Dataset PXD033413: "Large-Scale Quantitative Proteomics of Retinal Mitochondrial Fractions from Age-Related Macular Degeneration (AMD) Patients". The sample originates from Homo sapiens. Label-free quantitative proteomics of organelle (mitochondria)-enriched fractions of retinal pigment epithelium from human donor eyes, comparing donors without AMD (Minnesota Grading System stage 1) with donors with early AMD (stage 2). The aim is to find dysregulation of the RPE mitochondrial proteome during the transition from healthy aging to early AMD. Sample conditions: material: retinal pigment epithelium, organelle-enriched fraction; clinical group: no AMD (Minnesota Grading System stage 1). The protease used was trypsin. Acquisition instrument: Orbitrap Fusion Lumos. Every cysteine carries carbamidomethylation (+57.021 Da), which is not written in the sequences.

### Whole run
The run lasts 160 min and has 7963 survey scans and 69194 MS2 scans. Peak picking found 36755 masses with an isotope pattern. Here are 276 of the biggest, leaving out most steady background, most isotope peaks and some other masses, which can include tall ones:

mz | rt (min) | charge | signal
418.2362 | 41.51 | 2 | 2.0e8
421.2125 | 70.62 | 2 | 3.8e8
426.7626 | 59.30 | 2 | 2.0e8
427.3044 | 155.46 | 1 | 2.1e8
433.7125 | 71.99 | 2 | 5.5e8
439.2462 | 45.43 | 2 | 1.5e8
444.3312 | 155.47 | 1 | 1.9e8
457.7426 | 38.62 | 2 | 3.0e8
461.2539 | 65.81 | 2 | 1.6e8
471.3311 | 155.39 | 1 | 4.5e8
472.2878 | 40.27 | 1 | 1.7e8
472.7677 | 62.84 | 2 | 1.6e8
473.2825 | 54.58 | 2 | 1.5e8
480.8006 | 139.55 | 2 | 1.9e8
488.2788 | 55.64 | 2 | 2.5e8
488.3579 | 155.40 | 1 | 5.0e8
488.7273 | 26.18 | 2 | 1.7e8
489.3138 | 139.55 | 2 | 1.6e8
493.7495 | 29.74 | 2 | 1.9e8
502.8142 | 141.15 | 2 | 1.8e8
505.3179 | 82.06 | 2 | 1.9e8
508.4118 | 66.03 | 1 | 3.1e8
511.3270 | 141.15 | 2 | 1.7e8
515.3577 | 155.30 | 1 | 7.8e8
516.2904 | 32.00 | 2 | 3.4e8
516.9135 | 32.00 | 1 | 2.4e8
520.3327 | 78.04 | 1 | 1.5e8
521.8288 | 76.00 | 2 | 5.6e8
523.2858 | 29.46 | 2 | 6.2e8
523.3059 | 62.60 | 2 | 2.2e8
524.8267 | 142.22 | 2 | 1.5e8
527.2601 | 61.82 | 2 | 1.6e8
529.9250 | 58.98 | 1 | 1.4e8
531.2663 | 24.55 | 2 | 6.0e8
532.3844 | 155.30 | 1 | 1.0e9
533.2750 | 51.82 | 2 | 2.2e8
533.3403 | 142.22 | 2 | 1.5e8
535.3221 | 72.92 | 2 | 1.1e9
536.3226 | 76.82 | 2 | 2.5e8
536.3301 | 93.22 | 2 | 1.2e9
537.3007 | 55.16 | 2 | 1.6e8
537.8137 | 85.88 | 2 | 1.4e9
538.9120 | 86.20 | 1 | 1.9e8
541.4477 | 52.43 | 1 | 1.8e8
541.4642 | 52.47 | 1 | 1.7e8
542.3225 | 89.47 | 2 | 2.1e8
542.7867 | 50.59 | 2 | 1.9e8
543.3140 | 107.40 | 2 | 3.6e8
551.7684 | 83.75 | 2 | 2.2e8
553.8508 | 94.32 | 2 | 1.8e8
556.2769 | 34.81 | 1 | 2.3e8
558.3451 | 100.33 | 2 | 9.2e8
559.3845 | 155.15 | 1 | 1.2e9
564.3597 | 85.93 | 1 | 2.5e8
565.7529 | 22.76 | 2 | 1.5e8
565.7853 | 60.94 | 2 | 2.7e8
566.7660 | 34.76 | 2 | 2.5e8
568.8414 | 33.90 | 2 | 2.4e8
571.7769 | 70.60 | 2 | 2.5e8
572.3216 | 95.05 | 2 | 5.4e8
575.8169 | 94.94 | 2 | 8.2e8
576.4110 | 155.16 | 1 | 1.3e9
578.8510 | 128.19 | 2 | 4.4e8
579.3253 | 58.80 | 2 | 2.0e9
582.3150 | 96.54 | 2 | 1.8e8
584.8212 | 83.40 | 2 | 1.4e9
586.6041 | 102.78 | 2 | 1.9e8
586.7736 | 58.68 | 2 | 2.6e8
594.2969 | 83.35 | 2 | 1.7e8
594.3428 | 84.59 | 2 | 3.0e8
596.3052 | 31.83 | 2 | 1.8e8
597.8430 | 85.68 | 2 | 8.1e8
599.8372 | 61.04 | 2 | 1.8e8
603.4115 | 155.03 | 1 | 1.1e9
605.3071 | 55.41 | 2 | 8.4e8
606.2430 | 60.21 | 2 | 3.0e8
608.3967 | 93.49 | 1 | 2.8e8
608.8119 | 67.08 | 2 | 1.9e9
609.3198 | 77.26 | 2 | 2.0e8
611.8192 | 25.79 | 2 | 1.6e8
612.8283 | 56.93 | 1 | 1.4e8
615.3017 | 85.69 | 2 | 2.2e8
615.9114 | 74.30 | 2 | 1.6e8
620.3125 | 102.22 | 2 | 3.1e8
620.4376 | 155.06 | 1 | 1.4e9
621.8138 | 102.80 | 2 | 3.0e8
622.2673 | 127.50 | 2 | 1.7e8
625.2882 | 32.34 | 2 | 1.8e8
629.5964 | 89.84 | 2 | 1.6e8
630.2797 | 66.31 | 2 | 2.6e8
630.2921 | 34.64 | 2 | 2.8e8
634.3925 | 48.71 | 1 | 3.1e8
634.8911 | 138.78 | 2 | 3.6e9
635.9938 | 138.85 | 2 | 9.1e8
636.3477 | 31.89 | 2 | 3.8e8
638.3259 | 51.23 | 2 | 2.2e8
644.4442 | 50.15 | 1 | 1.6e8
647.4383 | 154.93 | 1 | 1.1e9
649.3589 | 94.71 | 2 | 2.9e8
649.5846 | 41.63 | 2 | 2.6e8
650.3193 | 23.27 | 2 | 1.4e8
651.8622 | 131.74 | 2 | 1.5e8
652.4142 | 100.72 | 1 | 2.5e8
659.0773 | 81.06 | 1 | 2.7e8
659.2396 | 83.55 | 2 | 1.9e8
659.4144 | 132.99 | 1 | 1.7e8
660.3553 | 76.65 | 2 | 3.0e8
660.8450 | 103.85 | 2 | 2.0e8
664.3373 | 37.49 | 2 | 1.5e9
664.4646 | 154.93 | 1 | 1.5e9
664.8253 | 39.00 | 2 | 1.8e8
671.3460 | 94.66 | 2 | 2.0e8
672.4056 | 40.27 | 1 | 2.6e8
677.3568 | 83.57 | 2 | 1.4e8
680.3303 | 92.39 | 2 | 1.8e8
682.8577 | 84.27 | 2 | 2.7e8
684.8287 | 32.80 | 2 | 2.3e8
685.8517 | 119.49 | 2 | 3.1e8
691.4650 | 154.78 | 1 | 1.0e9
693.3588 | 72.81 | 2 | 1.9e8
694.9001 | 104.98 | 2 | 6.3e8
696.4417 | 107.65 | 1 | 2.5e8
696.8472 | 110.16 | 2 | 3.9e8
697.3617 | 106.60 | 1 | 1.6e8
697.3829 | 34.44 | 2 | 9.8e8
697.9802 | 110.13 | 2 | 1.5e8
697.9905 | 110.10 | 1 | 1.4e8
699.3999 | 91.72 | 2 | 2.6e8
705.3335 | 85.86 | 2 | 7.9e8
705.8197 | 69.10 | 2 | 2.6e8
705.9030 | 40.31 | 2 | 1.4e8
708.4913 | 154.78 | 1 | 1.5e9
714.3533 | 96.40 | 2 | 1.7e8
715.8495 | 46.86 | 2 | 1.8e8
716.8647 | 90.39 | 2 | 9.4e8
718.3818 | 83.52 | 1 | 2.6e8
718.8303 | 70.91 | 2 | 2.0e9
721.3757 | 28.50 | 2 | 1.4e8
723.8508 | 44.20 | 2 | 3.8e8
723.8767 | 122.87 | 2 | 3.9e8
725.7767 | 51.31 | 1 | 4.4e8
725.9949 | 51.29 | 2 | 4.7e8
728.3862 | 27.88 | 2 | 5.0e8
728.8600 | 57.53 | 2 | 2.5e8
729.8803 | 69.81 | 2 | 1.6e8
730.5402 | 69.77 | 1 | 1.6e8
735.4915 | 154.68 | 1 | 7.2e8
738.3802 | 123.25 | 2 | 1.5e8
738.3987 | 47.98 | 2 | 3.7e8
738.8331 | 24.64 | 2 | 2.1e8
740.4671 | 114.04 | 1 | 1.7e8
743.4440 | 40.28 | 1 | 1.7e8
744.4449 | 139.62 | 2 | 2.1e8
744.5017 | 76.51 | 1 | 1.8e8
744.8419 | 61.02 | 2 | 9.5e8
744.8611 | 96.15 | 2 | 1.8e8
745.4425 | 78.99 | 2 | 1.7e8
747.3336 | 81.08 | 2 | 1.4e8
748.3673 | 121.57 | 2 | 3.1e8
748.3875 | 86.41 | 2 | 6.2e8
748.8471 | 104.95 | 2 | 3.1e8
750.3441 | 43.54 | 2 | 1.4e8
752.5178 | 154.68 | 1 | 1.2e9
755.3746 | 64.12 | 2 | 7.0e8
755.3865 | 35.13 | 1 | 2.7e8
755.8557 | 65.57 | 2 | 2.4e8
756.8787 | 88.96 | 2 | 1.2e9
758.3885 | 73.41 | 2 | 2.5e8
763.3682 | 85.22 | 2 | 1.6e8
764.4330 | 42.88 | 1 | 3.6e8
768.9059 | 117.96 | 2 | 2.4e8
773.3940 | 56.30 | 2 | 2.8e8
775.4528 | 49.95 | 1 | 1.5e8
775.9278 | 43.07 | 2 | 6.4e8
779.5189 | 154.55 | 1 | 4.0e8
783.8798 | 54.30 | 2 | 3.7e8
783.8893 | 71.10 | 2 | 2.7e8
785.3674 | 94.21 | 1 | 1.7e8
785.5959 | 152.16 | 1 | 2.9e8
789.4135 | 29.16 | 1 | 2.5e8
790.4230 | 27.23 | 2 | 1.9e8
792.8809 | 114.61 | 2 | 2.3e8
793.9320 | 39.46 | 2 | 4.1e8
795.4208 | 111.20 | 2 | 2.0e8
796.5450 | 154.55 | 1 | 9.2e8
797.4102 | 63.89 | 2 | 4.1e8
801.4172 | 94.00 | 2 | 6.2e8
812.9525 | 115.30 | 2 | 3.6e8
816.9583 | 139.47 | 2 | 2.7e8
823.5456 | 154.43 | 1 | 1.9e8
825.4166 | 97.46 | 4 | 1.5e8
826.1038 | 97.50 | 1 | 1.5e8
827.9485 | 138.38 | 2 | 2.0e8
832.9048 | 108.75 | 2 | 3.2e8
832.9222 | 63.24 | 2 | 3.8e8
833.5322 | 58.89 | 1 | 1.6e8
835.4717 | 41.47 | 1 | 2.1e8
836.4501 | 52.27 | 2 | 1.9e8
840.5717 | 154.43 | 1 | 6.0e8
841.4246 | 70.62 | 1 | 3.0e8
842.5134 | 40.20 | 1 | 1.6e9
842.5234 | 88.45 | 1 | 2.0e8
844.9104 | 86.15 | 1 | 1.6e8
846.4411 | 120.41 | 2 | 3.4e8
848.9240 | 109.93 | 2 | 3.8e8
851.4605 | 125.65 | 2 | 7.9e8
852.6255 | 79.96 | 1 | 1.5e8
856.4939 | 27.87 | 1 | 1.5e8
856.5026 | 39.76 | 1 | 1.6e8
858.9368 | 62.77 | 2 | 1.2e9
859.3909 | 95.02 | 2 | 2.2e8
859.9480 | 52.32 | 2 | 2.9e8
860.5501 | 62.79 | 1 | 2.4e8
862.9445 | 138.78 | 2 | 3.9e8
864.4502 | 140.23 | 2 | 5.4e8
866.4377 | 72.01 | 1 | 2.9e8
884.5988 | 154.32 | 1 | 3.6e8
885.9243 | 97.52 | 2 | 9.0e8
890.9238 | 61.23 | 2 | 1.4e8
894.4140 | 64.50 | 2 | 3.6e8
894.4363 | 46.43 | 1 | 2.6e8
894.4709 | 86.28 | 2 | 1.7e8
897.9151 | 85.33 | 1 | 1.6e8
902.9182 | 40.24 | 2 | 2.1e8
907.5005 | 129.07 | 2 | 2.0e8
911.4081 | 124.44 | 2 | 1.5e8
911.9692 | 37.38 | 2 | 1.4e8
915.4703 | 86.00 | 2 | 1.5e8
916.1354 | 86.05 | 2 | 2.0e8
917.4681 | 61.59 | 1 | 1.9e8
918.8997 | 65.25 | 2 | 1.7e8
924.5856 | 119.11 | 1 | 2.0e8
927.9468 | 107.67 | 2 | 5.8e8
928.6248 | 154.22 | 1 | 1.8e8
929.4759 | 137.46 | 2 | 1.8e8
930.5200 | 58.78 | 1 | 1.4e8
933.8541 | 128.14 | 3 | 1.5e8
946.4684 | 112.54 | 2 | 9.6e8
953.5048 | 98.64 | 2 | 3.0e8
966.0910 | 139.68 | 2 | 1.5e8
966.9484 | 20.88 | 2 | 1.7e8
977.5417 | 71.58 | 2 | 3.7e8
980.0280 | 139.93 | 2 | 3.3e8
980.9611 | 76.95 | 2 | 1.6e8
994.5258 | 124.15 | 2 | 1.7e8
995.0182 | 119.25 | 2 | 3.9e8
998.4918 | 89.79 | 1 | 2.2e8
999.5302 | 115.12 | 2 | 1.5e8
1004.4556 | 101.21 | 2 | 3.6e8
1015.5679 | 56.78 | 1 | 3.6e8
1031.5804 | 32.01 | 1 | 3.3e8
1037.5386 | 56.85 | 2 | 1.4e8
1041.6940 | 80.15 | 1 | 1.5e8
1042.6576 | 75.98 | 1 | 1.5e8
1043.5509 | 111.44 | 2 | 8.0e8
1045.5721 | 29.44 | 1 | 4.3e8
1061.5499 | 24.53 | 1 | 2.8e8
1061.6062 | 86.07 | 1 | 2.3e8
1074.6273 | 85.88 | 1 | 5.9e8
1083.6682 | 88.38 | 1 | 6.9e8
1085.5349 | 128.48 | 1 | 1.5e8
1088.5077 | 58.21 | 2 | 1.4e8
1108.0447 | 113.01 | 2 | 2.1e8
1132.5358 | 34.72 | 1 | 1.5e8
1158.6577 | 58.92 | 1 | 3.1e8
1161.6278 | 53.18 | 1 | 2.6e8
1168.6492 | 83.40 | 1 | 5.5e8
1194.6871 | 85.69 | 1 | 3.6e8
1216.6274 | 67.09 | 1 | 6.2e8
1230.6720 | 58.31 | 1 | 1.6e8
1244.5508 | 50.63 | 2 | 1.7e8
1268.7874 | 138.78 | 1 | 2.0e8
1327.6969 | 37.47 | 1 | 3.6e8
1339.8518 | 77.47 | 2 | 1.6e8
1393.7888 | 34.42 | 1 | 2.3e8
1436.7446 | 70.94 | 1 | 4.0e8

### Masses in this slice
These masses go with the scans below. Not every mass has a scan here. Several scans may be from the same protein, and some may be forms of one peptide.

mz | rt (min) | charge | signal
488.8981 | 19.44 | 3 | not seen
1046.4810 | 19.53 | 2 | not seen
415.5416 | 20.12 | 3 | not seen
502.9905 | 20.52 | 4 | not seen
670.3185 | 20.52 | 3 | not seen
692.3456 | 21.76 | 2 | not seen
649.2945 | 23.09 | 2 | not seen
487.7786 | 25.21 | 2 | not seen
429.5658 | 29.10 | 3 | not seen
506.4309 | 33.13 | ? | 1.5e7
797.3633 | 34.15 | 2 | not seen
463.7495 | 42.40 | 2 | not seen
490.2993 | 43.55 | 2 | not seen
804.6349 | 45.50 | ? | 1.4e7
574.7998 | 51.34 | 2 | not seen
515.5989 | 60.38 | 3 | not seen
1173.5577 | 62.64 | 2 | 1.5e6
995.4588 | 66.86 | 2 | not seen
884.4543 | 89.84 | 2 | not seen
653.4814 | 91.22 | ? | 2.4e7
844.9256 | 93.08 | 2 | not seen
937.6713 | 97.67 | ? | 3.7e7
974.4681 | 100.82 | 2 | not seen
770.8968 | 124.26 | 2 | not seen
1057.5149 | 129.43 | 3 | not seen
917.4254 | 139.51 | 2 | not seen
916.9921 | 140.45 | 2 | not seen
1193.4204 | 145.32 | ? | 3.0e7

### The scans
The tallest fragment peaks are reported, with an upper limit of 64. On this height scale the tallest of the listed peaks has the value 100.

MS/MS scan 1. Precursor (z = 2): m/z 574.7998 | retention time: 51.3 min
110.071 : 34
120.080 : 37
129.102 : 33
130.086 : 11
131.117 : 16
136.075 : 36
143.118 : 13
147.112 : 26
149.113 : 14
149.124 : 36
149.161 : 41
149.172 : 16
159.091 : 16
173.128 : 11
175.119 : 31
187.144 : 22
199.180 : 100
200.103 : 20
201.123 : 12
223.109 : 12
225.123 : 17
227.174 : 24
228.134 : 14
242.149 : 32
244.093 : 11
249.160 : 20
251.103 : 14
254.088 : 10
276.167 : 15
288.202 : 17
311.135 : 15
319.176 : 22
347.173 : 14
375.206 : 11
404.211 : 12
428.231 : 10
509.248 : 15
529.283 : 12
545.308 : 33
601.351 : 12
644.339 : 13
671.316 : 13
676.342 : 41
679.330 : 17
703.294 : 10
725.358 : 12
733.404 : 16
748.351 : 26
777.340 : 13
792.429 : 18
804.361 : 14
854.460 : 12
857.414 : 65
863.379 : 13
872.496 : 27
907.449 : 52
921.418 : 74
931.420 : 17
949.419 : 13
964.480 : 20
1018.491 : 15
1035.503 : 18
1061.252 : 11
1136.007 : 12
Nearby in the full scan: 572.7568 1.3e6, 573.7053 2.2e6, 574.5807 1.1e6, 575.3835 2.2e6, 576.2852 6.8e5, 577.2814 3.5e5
Ions assigned:
  147.112 y1
  404.211 y3
  679.330 y5
  792.429 y6
  907.449 y7
  1035.503 y8
  242.149 b2
  129.102 y1-H2O
  130.086 y1-NH3
  1018.491 y8-NH3
  509.248 y8-H2O^2+
  225.123 b2-NH3
  120.080 F immonium
Proposed peptide: LQDLFQQEK (prob. 99%)
From: 1-phosphatidylinositol 3-phosphate 5-kinase (PIKFYVE, Q9Y2I7)

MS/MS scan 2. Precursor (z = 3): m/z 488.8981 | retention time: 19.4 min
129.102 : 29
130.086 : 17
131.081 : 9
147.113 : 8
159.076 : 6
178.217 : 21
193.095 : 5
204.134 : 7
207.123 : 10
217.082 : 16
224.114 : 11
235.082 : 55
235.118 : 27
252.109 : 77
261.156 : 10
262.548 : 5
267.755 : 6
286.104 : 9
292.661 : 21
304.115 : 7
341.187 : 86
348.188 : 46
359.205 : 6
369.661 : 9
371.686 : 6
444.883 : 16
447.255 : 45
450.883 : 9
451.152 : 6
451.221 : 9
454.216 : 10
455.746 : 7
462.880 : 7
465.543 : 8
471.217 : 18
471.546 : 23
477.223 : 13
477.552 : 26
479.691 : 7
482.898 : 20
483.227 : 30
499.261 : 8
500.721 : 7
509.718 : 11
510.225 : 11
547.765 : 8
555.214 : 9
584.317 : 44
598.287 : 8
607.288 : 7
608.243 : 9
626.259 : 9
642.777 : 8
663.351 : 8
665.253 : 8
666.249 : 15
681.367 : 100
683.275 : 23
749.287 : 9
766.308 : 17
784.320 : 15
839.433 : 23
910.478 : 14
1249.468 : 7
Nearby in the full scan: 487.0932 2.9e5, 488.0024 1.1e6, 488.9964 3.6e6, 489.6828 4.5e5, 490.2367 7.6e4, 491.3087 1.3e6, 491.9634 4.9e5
Ions assigned:
  147.113 y1
  204.134 y2
  261.156 y3
  131.081 y3^2+
  348.188 y4
  447.255 y5
  584.317 y6
  292.661 y6^2+
  681.367 y7
  341.187 y7^2+
  839.433 y9
  910.478 y10
  455.746 y10^2+
  499.261 y11^2+
  607.288 y13^2+
  450.883 y14^3+
  252.109 b2
  555.214 b5
  626.259 b6
  683.275 b7
  784.320 b8
  509.718 b10^2+
  129.102 y1-H2O
  130.086 y1-NH3
  663.351 y7-H2O
  547.765 y12-H2O^2+
  598.287 y13-H2O^2+
  235.082 b2-NH3
  451.152 b4-NH3
  608.243 b6-H2O
  666.249 b7-NH3
  766.308 b8-H2O
  500.721 b10-H2O^2+
  224.114 a2
  482.898 prec-H2O^3+
  483.227 prec-NH3^3+
  159.076 int. SA
  207.123 int. PH-CO
  217.082 int. TD
  235.118 int. PH
  286.104 int. TDS-H2O
  304.115 int. TDS
  451.221 y14^3+ iso1
Proposed peptide: NHTDSAGTPHVSGGK (prob. 99%)
From: Sickle tail protein homolog (KIAA1217, Q5T5P2)

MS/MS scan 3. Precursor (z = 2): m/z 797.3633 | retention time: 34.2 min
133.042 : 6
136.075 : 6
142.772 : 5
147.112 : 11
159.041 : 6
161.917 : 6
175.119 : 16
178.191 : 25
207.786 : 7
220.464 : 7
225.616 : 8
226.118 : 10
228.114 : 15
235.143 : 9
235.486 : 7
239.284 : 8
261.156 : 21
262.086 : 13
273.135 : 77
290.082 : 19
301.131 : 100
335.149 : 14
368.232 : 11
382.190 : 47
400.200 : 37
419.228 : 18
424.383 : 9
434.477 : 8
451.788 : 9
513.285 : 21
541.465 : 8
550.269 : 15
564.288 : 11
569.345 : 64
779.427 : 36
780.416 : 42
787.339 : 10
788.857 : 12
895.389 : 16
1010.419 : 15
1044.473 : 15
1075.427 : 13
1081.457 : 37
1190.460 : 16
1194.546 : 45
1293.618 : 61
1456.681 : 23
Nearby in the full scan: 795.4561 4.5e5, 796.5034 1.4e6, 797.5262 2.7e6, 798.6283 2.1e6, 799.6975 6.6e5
Ions assigned:
  147.112 y1
  261.156 y2
  419.228 y4
  550.269 y5
  895.389 y8
  1010.419 y9
  1081.457 y10
  1194.546 y11
  1293.618 y12
  1456.681 y13
  301.131 b2
  400.200 b3
  513.285 b4
  1044.473 b9
  382.190 b3-H2O
  273.135 a2
  788.857 prec-NH3^2+
  136.075 Y immonium
Proposed peptide: HYVIADTDEMSANK (prob. 99%)
From: UDP-N-acetylglucosamine transferase subunit ALG14 (ALG14, Q96F25)

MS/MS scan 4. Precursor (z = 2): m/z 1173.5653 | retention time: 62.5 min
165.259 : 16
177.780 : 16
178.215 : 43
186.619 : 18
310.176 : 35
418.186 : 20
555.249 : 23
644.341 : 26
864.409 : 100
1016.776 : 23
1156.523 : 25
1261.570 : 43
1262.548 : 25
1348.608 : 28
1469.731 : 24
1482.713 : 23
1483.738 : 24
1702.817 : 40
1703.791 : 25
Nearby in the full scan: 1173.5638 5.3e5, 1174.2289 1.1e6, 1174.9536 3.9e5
Ions assigned:
  310.176 y2
  864.409 y8
  1261.570 y12
  1348.608 y13
  1702.817 y17
  644.341 b6
  1482.713 b15
Proposed peptide: KAEAMLGPSLSPGQDPEGGVDYK (prob. 60%); else something unlisted (prob. 40%)
From: Macrophage colony-stimulating factor 1 receptor (CSF1R, P07333), if the peptide is right

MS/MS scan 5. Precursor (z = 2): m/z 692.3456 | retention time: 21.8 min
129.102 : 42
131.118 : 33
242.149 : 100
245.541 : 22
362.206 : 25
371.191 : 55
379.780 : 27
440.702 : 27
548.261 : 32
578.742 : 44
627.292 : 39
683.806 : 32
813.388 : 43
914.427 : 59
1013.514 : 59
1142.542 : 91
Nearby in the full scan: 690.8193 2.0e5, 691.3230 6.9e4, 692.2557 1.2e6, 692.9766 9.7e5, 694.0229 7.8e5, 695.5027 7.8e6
Ions assigned:
  362.206 y3
  548.261 y5
  813.388 y7
  914.427 y8
  1013.514 y9
  1142.542 y10
  242.149 b2
  371.191 b3
  129.102 y1-H2O
  627.292 y11-NH3^2+
Proposed peptide: LQEVTHQGENTK (prob. 99%)
From: Vacuolar protein sorting-associated protein 8 homolog (VPS8, Q8N3P4)

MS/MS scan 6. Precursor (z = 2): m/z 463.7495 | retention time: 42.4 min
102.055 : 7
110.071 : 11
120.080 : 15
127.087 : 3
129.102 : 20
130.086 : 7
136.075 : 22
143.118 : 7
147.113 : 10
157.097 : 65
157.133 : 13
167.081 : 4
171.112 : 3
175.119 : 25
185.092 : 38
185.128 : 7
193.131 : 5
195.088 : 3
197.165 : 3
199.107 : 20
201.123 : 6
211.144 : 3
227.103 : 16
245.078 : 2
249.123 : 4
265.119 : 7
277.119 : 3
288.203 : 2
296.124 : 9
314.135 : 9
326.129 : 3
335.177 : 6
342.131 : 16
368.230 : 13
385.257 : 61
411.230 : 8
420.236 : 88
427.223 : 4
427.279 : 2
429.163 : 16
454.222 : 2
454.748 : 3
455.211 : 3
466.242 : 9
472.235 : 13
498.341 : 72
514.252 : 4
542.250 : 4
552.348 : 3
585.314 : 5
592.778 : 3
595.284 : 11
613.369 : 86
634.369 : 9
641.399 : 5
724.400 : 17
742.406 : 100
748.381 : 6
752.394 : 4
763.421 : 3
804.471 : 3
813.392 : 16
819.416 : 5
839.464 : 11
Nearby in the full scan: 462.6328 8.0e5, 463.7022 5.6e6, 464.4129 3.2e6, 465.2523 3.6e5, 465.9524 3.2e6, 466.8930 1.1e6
Ions assigned:
  175.119 y1
  288.203 y2
  385.257 y3
  498.341 y4
  613.369 y5
  742.406 y6
  839.464 y7
  420.236 y7^2+
  185.092 b2
  314.135 b3
  429.163 b4
  542.250 b5
  752.394 b7
  368.230 y3-NH3
  724.400 y6-H2O
  411.230 y7-H2O^2+
  167.081 b2-H2O
  296.124 b3-H2O
  157.097 a2
  514.252 a5
  454.748 prec-H2O^2+
  199.107 int. PE-CO
  211.144 int. LP
  227.103 int. PE
  245.078 int. ED
  342.131 int. PED
  102.055 E immonium
Proposed peptide: SPEDLPLR (prob. 99%)
From: Wolframin (WFS1, O76024)

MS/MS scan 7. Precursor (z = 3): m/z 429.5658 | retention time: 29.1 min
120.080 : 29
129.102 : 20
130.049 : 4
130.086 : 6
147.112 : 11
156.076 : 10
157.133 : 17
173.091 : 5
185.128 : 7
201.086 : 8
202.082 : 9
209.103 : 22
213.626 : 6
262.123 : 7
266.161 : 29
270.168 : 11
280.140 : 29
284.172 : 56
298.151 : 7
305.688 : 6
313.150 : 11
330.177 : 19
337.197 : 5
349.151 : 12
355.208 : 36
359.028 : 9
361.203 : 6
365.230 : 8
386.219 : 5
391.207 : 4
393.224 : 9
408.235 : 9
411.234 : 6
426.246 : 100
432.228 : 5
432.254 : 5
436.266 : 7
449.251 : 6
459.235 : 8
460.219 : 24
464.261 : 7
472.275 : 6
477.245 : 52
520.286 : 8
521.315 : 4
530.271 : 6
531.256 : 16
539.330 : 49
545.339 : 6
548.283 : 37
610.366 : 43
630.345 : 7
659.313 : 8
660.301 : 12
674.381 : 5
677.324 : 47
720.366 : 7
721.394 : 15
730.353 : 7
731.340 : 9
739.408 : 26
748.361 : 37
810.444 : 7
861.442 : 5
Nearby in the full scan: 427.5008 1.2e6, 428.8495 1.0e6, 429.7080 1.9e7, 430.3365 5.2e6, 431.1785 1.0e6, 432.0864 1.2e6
Ions assigned:
  147.112 y1
  284.172 y2
  355.208 y3
  426.246 y4
  213.626 y4^2+
  539.330 y5
  270.168 y5^2+
  610.366 y6
  305.688 y6^2+
  739.408 y7
  810.444 y8
  330.177 b3
  477.245 b4
  548.283 b5
  677.324 b6
  748.361 b7
  861.442 b8
  129.102 y1-H2O
  130.086 y1-NH3
  266.161 y2-H2O
  337.197 y3-H2O
  408.235 y4-H2O
  721.394 y7-H2O
  361.203 y7-H2O^2+
  313.150 b3-NH3
  459.235 b4-H2O
  460.219 b4-NH3
  530.271 b5-H2O
  531.256 b5-NH3
  659.313 b6-H2O
  660.301 b6-NH3
  730.353 b7-H2O
  731.340 b7-NH3
  449.251 a4
  520.286 a5
  720.366 a7
  157.133 int. AL-CO
  173.091 int. AE-CO
  185.128 int. AL
  201.086 int. AE
  202.082 int. SN
  209.103 int. AH
  280.140 int. AAH
  349.151 int. SNF
  393.224 int. LAAH
  120.080 F immonium
Proposed peptide: KSNFAEALAAHK (prob. 99%)
From: Protein disulfide-isomerase (P4HB, P07237)

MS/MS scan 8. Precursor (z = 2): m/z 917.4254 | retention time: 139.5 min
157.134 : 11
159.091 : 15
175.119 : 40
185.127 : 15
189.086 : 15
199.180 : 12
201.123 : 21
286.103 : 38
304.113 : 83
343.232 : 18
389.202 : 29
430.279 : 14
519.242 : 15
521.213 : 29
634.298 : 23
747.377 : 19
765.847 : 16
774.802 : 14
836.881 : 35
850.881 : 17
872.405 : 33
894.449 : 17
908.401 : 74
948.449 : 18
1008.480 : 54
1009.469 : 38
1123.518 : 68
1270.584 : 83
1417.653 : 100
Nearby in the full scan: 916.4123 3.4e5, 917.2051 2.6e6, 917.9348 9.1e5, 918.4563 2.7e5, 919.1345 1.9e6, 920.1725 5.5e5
Ions assigned:
  175.119 y1
  521.213 y4
  634.298 y5
  747.377 y6
  894.449 y7
  1123.518 y9
  1270.584 y10
  1417.653 y11
  189.086 b2
  304.113 b3
  286.103 b3-H2O
Proposed peptide: TSDIFFDNFIICADR (prob. 99%)
From: Calnexin (CANX, P27824)

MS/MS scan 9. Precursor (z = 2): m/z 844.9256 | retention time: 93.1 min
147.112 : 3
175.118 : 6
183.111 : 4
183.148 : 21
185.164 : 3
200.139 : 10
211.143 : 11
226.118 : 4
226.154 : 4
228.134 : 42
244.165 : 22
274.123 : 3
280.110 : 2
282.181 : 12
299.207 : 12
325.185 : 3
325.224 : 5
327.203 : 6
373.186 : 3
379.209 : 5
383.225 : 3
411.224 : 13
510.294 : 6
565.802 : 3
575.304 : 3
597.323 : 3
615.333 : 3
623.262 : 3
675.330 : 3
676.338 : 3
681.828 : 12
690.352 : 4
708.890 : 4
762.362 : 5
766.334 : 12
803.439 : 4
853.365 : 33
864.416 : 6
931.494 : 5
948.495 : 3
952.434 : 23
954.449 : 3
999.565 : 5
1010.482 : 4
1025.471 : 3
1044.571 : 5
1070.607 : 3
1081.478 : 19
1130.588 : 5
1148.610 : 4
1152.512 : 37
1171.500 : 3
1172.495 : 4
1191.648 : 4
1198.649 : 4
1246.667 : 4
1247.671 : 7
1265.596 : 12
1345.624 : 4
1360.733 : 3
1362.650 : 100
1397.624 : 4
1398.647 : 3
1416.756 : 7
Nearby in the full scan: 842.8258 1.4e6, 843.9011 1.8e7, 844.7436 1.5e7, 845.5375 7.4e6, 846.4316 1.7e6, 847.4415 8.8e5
Ions assigned:
  175.118 y1
  766.334 y6
  853.365 y7
  952.434 y8
  1081.478 y9
  1152.512 y10
  1265.596 y11
  1362.650 y12
  681.828 y12^2+
  228.134 b3
  327.203 b4
  1345.624 y12-NH3
  200.139 a3
  299.207 a4
  183.148 int. PL-CO
  211.143 int. PL
  282.181 int. PLA
  411.224 int. PLAE
  510.294 int. PLAEV
  597.323 int. PLAEVS
Proposed peptide: GGLVPLAEVSGCCTLR (prob. 99%)
From: Sphingosine kinase 2 (SPHK2, Q9NRA0)
Further peaks fit a co-eluting peptide: KPVPPSPEDLSVICFTSGTTGDPK [z=3] - y1 147.112, b2 226.154, y2 244.165, b3 325.224, y7 675.330, y8 762.362, y10 1010.482, b12 1246.667

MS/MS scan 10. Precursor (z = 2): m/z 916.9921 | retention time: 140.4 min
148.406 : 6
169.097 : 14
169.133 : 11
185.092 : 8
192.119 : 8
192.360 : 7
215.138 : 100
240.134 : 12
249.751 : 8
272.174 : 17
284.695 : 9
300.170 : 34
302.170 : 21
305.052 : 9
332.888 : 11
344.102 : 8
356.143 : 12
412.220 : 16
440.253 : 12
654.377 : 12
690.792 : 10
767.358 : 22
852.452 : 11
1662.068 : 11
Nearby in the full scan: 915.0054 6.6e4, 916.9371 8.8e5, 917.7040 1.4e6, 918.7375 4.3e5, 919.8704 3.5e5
Ions assigned:
  215.138 y2
  302.170 y3
  654.377 y7
  300.170 b2
  272.174 a2
  169.097 int. PA
  185.092 int. PS
  240.134 int. PAA
  356.143 int. PEE
  412.220 int. PSQV
  440.253 int. PAALS
Proposed peptide: IWIPEEPSQVPAALSPV (prob. 90%)
From: Brefeldin A-inhibited guanine nucleotide-exchange protein 2 (ARFGEF2, Q9Y6D5)

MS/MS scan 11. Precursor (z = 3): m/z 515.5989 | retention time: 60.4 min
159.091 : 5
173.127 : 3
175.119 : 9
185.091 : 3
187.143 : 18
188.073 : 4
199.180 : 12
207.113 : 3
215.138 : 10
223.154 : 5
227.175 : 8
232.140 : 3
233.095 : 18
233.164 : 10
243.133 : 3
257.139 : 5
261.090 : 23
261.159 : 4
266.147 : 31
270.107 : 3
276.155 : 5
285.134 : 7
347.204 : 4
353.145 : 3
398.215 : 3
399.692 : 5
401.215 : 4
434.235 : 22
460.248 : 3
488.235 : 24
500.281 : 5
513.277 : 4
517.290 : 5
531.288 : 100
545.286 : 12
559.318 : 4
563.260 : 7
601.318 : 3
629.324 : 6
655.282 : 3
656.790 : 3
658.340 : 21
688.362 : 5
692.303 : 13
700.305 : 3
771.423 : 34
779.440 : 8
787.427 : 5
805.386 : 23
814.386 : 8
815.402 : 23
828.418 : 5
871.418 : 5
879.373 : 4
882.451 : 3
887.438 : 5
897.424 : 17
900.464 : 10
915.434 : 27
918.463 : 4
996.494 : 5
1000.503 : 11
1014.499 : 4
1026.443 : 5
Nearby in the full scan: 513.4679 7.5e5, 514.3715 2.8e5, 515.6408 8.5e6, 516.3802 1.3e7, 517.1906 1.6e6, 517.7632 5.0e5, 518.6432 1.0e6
Ions assigned:
  175.119 y1
  347.204 y3
  434.235 y4
  531.288 y5
  266.147 y5^2+
  1000.503 y10
  261.159 b2
  545.286 b4
  814.386 b7
  915.434 b8
  1014.499 b9
  513.277 y5-H2O
  257.139 y5-H2O^2+
  828.418 y8-H2O
  897.424 b8-H2O
  996.494 b9-H2O
  233.164 a2
  517.290 a4
  887.438 a8
  185.091 int. PS
  270.107 int. PGD
  285.134 int. FH
  398.215 int. LFH
Proposed peptide: FLFHPGDTVPSTAR (prob. 99%)
From: Transmembrane protein 176B (TMEM176B, Q3YBM2)

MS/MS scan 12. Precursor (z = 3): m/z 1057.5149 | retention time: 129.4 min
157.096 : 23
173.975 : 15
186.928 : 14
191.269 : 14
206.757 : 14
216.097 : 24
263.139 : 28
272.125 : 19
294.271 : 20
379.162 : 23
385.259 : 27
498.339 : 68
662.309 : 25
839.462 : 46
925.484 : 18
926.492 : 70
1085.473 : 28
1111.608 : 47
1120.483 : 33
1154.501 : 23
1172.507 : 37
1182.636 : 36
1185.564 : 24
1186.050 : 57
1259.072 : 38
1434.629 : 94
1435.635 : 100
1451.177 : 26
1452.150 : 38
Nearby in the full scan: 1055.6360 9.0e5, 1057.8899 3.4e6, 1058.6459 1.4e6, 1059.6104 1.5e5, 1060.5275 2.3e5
Against scan 6, the neutral mass is about 2244.04 Da heavier. Shared peaks include scan 6's y3, y4 and y7.
Ions assigned:
  385.259 y3
  498.339 y4
  839.462 y7
  926.492 y8
  1111.608 y10
  1182.636 y11
  1185.564 y21^2+
  1259.072 y22^2+
  1451.177 y26^2+
  157.096 b2
  1120.483 y20-NH3^2+
  272.125 int. PSS
Proposed peptide: GVIPSSLFLQDDEDDDELAGKSPEDLPLR (prob. 90%)
From: Wolframin (WFS1, O76024)

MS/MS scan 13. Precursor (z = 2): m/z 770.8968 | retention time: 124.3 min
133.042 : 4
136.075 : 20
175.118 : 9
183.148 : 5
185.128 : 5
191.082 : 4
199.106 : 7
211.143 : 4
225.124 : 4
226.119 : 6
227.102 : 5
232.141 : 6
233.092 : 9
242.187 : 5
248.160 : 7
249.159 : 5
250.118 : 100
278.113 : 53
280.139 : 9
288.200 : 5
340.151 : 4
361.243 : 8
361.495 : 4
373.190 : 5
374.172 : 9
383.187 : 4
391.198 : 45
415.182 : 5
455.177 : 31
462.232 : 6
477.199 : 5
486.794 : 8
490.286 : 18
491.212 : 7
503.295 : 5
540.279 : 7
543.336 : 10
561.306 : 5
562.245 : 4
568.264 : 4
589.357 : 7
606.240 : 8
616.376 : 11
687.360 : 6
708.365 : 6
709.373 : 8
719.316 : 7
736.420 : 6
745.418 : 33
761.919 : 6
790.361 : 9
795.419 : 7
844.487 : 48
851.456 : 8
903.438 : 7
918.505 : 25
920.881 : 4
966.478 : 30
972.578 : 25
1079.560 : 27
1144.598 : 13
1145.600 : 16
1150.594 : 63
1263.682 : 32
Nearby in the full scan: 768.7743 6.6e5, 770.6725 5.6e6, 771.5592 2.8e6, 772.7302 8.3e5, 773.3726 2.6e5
Ions assigned:
  248.160 y2
  361.243 y3
  490.286 y4
  589.357 y5
  736.420 y6
  851.456 y7
  966.478 y8
  1079.560 y9
  540.279 y9^2+
  1150.594 y10
  1263.682 y11
  278.113 b2
  391.198 b3
  462.232 b4
  373.190 b3-H2O
  374.172 b3-NH3
  250.118 a2
  185.128 int. IA
  415.182 int. ALDD
  477.199 int. DDFV
  491.212 int. LDDF
  136.075 Y immonium
Proposed peptide: NYIALDDFVEITK (prob. 99%)
From: Wolframin (WFS1, O76024)

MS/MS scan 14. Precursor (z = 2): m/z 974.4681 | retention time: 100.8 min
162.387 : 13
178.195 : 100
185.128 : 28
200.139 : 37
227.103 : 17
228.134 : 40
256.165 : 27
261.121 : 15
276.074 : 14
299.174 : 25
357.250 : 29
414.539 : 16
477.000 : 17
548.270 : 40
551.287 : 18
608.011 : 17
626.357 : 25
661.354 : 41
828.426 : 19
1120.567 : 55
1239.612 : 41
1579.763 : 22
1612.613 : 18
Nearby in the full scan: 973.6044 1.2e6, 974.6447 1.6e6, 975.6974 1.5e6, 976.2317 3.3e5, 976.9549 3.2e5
Ions assigned:
  548.270 y5
  661.354 y6
  1120.567 y10
  228.134 b2
  299.174 b3
  200.139 a2
Proposed peptide: NLADEDAVSCLVLGTENK (prob. 90%)
From: BBSome complex member BBS1 (BBS1, Q8NFJ9)

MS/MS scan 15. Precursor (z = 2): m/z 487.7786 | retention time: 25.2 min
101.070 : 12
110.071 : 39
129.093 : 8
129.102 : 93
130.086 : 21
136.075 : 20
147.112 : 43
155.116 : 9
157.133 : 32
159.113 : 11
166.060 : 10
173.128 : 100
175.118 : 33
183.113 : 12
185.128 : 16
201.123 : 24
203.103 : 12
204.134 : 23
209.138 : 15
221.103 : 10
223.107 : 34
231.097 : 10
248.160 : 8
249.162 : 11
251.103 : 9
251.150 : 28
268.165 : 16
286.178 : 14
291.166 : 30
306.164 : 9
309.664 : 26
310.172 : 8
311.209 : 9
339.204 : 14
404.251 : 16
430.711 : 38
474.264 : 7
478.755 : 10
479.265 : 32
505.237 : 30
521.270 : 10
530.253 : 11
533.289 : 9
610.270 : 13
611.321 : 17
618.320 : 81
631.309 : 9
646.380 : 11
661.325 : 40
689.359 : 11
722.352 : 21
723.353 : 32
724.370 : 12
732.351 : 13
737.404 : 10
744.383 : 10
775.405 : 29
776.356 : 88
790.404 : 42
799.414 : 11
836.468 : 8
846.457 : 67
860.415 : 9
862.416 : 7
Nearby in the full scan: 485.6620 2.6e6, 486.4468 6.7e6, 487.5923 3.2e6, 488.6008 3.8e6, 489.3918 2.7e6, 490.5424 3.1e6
Ions assigned:
  147.112 y1
  204.134 y2
  291.166 y3
  404.251 y4
  533.289 y5
  646.380 y6
  775.405 y7
  846.457 y8
  129.102 y1-H2O
  130.086 y1-NH3
  183.113 b2-NH3
  479.265 prec-NH3^2+
Proposed peptide: KAELEISGK (prob. 99%)
From: Sickle tail protein homolog (KIAA1217, Q5T5P2)

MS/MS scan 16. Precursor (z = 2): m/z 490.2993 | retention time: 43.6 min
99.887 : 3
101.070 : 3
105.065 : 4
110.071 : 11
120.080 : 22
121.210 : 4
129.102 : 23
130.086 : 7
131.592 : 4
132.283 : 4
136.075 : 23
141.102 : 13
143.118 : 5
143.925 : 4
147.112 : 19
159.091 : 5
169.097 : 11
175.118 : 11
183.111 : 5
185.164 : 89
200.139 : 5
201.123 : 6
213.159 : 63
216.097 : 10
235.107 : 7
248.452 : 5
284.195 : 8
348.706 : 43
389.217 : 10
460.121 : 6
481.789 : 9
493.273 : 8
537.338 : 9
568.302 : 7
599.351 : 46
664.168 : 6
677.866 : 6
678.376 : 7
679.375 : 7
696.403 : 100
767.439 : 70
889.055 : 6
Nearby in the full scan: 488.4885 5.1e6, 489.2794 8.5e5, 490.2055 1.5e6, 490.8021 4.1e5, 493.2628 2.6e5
Ions assigned:
  147.112 y1
  389.217 y4
  599.351 y6
  696.403 y7
  348.706 y7^2+
  767.439 y8
  213.159 b2
  284.195 b3
  129.102 y1-H2O
  130.086 y1-NH3
  679.375 y7-NH3
  185.164 a2
  481.789 prec-NH3^2+
  141.102 int. AP-CO
  169.097 int. AP
  493.273 int. PPLNA
Proposed peptide: VIAPPLNAGK (prob. 99%)
From: Vacuolar protein sorting-associated protein 8 homolog (VPS8, Q8N3P4)

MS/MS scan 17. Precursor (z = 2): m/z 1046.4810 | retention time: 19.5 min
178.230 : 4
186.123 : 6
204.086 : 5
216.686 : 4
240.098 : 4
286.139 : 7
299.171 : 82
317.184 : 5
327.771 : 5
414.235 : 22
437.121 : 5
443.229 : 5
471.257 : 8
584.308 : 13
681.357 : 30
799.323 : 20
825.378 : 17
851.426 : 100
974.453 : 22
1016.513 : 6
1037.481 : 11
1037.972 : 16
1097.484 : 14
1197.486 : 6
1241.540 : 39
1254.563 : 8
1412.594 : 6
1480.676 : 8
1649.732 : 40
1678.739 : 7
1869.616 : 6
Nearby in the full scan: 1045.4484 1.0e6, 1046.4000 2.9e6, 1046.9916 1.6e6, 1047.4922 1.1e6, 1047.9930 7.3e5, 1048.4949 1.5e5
Ions assigned:
  317.184 y3
  414.235 y4
  471.257 y5
  584.308 y6
  681.357 y7
  851.426 y9
  1254.563 y14
  1649.732 y18
  825.378 y18^2+
  974.453 y21^2+
  443.229 b5
  1241.540 b14
  1678.739 b19
  186.123 y2-H2O
  299.171 y3-H2O
  240.098 b3-H2O
  1037.481 prec-H2O^2+
  1037.972 prec-NH3^2+
Proposed peptide: GSP[+15.9949]GKP[+15.9949]GPQGSSGDP[+15.9949]GPP[+15.9949]GPP[+15.9949]GK (prob. 35%); else something unlisted (prob. 65%)
From: Collectin-12 (COLEC12, Q5KU26), if the peptide is right

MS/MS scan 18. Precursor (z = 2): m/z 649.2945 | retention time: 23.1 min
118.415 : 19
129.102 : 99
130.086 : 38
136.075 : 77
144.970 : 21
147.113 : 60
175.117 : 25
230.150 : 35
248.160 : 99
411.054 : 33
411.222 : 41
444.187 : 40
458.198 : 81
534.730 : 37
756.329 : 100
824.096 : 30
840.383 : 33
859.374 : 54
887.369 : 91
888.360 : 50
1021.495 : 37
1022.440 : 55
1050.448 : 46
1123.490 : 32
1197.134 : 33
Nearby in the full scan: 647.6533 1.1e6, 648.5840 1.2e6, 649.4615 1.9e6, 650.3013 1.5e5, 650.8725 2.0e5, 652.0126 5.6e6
Ions assigned:
  147.113 y1
  248.160 y2
  411.222 y3
  840.383 y7
  458.198 b4
  756.329 b7
  887.369 b8
  444.187 b8^2+
  129.102 y1-H2O
  130.086 y1-NH3
  230.150 y2-H2O
  859.374 a8
  136.075 Y immonium
Proposed peptide: ADRDPSNMYTK (prob. 99%)
From: UDP-N-acetylglucosamine transferase subunit ALG14 (ALG14, Q96F25)

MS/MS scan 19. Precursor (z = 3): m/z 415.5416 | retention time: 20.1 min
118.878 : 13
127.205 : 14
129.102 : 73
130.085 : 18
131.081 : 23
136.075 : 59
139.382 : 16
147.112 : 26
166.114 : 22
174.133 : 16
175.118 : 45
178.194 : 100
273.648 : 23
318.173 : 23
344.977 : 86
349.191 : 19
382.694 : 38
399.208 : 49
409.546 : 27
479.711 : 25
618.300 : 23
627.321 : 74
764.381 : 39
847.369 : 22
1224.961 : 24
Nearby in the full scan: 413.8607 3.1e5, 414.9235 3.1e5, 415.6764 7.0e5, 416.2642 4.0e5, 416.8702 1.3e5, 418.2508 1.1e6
Ions assigned:
  147.112 y1
  618.300 y5
  399.208 b3
  627.321 b5
  764.381 b6
  382.694 b6^2+
  129.102 y1-H2O
  130.085 y1-NH3
  136.075 Y immonium
Proposed peptide: RQNLDHYNGK (prob. 99%)
From: Sickle tail protein homolog (KIAA1217, Q5T5P2)

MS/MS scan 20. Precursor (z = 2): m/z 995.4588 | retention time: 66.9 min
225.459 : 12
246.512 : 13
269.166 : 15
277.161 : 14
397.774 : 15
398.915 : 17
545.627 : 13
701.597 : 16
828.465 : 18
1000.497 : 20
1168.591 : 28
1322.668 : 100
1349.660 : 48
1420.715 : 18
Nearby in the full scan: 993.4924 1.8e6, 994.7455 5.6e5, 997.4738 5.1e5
Ions assigned:
  828.465 y7
  1000.497 y9
  1168.591 y11
  1322.668 y13
Proposed peptide: SYDSNTPGPAGDNPLELSR (prob. 60%); else something unlisted (prob. 40%)
From: Transmembrane glycoprotein NMB (GPNMB, Q14956), if the peptide is right

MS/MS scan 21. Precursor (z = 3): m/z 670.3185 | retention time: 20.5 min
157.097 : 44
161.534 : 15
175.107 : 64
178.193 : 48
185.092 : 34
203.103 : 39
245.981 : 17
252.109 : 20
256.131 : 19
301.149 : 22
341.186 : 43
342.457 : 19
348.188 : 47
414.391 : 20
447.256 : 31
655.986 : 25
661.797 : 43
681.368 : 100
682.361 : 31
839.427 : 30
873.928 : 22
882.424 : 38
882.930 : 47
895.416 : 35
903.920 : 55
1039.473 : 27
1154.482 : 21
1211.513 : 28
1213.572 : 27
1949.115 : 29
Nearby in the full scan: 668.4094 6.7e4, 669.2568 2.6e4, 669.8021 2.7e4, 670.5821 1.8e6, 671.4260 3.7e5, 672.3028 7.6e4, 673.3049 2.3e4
Relative to scan 2, the neutral mass is about 544.26 Da heavier. The peaks in common include scan 2's y4, y5, y7, y7^2+ and y9.
Ions assigned:
  348.188 y4
  447.256 y5
  681.368 y7
  341.186 y7^2+
  839.427 y9
  1213.572 y13
  903.920 y18^2+
  203.103 b2
  895.416 y18-NH3^2+
  185.092 b2-H2O
  256.131 b3-H2O
  175.107 a2
  301.149 int. VSGG
Proposed peptide: TTANRN[+0.9840]HTDSAGTPHVSGGK (prob. 55%); else TTAN[+0.9840]RNHTDSAGTPHVSGGK (prob. 35%)
From: Sickle tail protein homolog (KIAA1217, Q5T5P2)

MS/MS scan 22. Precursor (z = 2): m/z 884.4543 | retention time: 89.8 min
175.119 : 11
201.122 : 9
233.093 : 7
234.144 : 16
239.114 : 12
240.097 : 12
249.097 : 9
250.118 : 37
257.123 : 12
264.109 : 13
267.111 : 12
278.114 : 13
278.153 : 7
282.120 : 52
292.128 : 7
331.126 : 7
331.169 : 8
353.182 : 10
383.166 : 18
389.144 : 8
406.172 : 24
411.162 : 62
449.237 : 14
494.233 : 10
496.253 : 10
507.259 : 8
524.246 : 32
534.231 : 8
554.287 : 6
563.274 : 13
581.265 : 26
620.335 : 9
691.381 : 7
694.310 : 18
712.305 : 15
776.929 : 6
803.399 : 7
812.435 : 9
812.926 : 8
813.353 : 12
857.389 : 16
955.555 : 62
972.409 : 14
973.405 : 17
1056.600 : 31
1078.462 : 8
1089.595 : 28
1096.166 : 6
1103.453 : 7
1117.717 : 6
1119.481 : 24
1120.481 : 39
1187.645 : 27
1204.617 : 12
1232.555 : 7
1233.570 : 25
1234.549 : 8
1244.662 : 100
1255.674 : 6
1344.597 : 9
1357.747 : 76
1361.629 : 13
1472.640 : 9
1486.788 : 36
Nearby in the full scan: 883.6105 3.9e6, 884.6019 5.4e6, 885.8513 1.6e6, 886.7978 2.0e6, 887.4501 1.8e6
Ions assigned:
  175.119 y1
  955.555 y8
  1056.600 y9
  1187.645 y10
  1244.662 y11
  1357.747 y12
  1486.788 y13
  812.435 y14^2+
  282.120 b3
  411.162 b4
  524.246 b5
  581.265 b6
  712.305 b7
  813.353 b8
  264.109 b3-H2O
  383.166 a4
  496.253 a5
  201.122 int. LS
  233.093 int. MT
Proposed peptide: SGHELGMTPLQELSLR (prob. 99%)
From: Brefeldin A-inhibited guanine nucleotide-exchange protein 2 (ARFGEF2, Q9Y6D5)
Further peaks fit a co-eluting peptide: NYQQLFDYMNSQSK [z=2] - y2 234.144, b2 278.114, b3 406.172, y4 449.237, b4 534.231, y5 563.274, y8 972.409, y9 1119.481, y10 1232.555

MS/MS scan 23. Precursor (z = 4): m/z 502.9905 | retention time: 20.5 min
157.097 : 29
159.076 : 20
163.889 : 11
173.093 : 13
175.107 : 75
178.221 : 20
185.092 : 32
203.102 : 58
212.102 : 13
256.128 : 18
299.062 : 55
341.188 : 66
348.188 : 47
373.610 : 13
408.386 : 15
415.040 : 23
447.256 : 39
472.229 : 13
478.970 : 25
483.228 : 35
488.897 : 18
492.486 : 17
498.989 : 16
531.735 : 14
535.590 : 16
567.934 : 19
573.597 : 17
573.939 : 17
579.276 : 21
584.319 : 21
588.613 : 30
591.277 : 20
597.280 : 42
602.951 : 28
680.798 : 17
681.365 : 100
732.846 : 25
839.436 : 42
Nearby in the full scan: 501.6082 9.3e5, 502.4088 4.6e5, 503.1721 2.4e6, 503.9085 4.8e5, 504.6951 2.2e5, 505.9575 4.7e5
Ions assigned:
  348.188 y4
  447.256 y5
  584.319 y6
  681.365 y7
  341.188 y7^2+
  839.436 y9
  732.846 y15^2+
  488.897 y15^3+
  579.276 y17^3+
  602.951 y18^3+
  203.102 b2
  185.092 b2-H2O
  256.128 b3-H2O
  175.107 a2
  159.076 int. SA
  173.093 int. TA
Proposed peptide: TTAN[+0.9840]RNHTDSAGTPHVSGGK (prob. 45%); else TTANRN[+0.9840]HTDSAGTPHVSGGK (prob. 45%)
From: Sickle tail protein homolog (KIAA1217, Q5T5P2)

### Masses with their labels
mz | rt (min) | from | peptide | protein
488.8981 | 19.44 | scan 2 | NHTDSAGTPHVSGGK | KIAA1217
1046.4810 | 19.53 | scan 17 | GSP[+15.9949]GKP[+15.9949]GPQGSSGDP[+15.9949]GPP[+15.9949]GPP[+15.9949]GK (only a guess) | COLEC12, if the peptide is right
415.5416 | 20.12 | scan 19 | RQNLDHYNGK | KIAA1217
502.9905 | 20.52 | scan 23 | TTAN[+0.9840]RNHTDSAGTPHVSGGK (uncertain) | KIAA1217
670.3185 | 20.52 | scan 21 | TTANRN[+0.9840]HTDSAGTPHVSGGK (uncertain) | KIAA1217
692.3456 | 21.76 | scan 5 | LQEVTHQGENTK | VPS8
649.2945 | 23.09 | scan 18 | ADRDPSNMYTK | ALG14
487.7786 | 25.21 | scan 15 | KAELEISGK | KIAA1217
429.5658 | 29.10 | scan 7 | KSNFAEALAAHK | P4HB
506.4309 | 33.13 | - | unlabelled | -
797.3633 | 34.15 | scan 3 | HYVIADTDEMSANK | ALG14
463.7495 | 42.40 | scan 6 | SPEDLPLR | WFS1
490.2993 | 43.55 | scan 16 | VIAPPLNAGK | VPS8
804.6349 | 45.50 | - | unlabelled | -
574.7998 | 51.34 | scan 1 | LQDLFQQEK | PIKFYVE
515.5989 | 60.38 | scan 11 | FLFHPGDTVPSTAR | TMEM176B
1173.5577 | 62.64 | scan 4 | KAEAMLGPSLSPGQDPEGGVDYK (uncertain) | CSF1R, if the peptide is right
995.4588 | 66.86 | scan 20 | SYDSNTPGPAGDNPLELSR (uncertain) | GPNMB, if the peptide is right
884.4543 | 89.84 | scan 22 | SGHELGMTPLQELSLR | ARFGEF2
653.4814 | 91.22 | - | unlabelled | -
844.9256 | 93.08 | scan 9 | GGLVPLAEVSGCCTLR | SPHK2
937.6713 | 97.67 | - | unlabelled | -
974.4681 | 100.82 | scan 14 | NLADEDAVSCLVLGTENK | BBS1
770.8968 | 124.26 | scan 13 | NYIALDDFVEITK | WFS1
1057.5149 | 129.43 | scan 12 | GVIPSSLFLQDDEDDDELAGKSPEDLPLR | WFS1
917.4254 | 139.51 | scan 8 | TSDIFFDNFIICADR | CANX
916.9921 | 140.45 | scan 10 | IWIPEEPSQVPAALSPV | ARFGEF2
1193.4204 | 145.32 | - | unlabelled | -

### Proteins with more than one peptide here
- Scans 2, 15, 19, 21 and 23: 4 peptides of Sickle tail protein homolog (KIAA1217, Q5T5P2). These scans cover residues 601-620, 680-688 and 976-985 of its 1943 residues.
- Scans 3 and 18: 2 peptides of UDP-N-acetylglucosamine transferase subunit ALG14 (ALG14, Q96F25). These scans cover residues 67-80 and 89-99 of its 216 residues.
- Scans 5 and 16: 2 peptides of Vacuolar protein sorting-associated protein 8 homolog (VPS8, Q8N3P4). These scans cover residues 703-712 and 1097-1108 of its 1428 residues.
- Scans 6, 12 and 13: 3 peptides of Wolframin (WFS1, O76024). These scans cover residues 240-252 and 257-285 of its 890 residues.
- Scans 10 and 22: 2 peptides of Brefeldin A-inhibited guanine nucleotide-exchange protein 2 (ARFGEF2, Q9Y6D5). These scans cover residues 545-560 and 1768-1784 of its 1785 residues.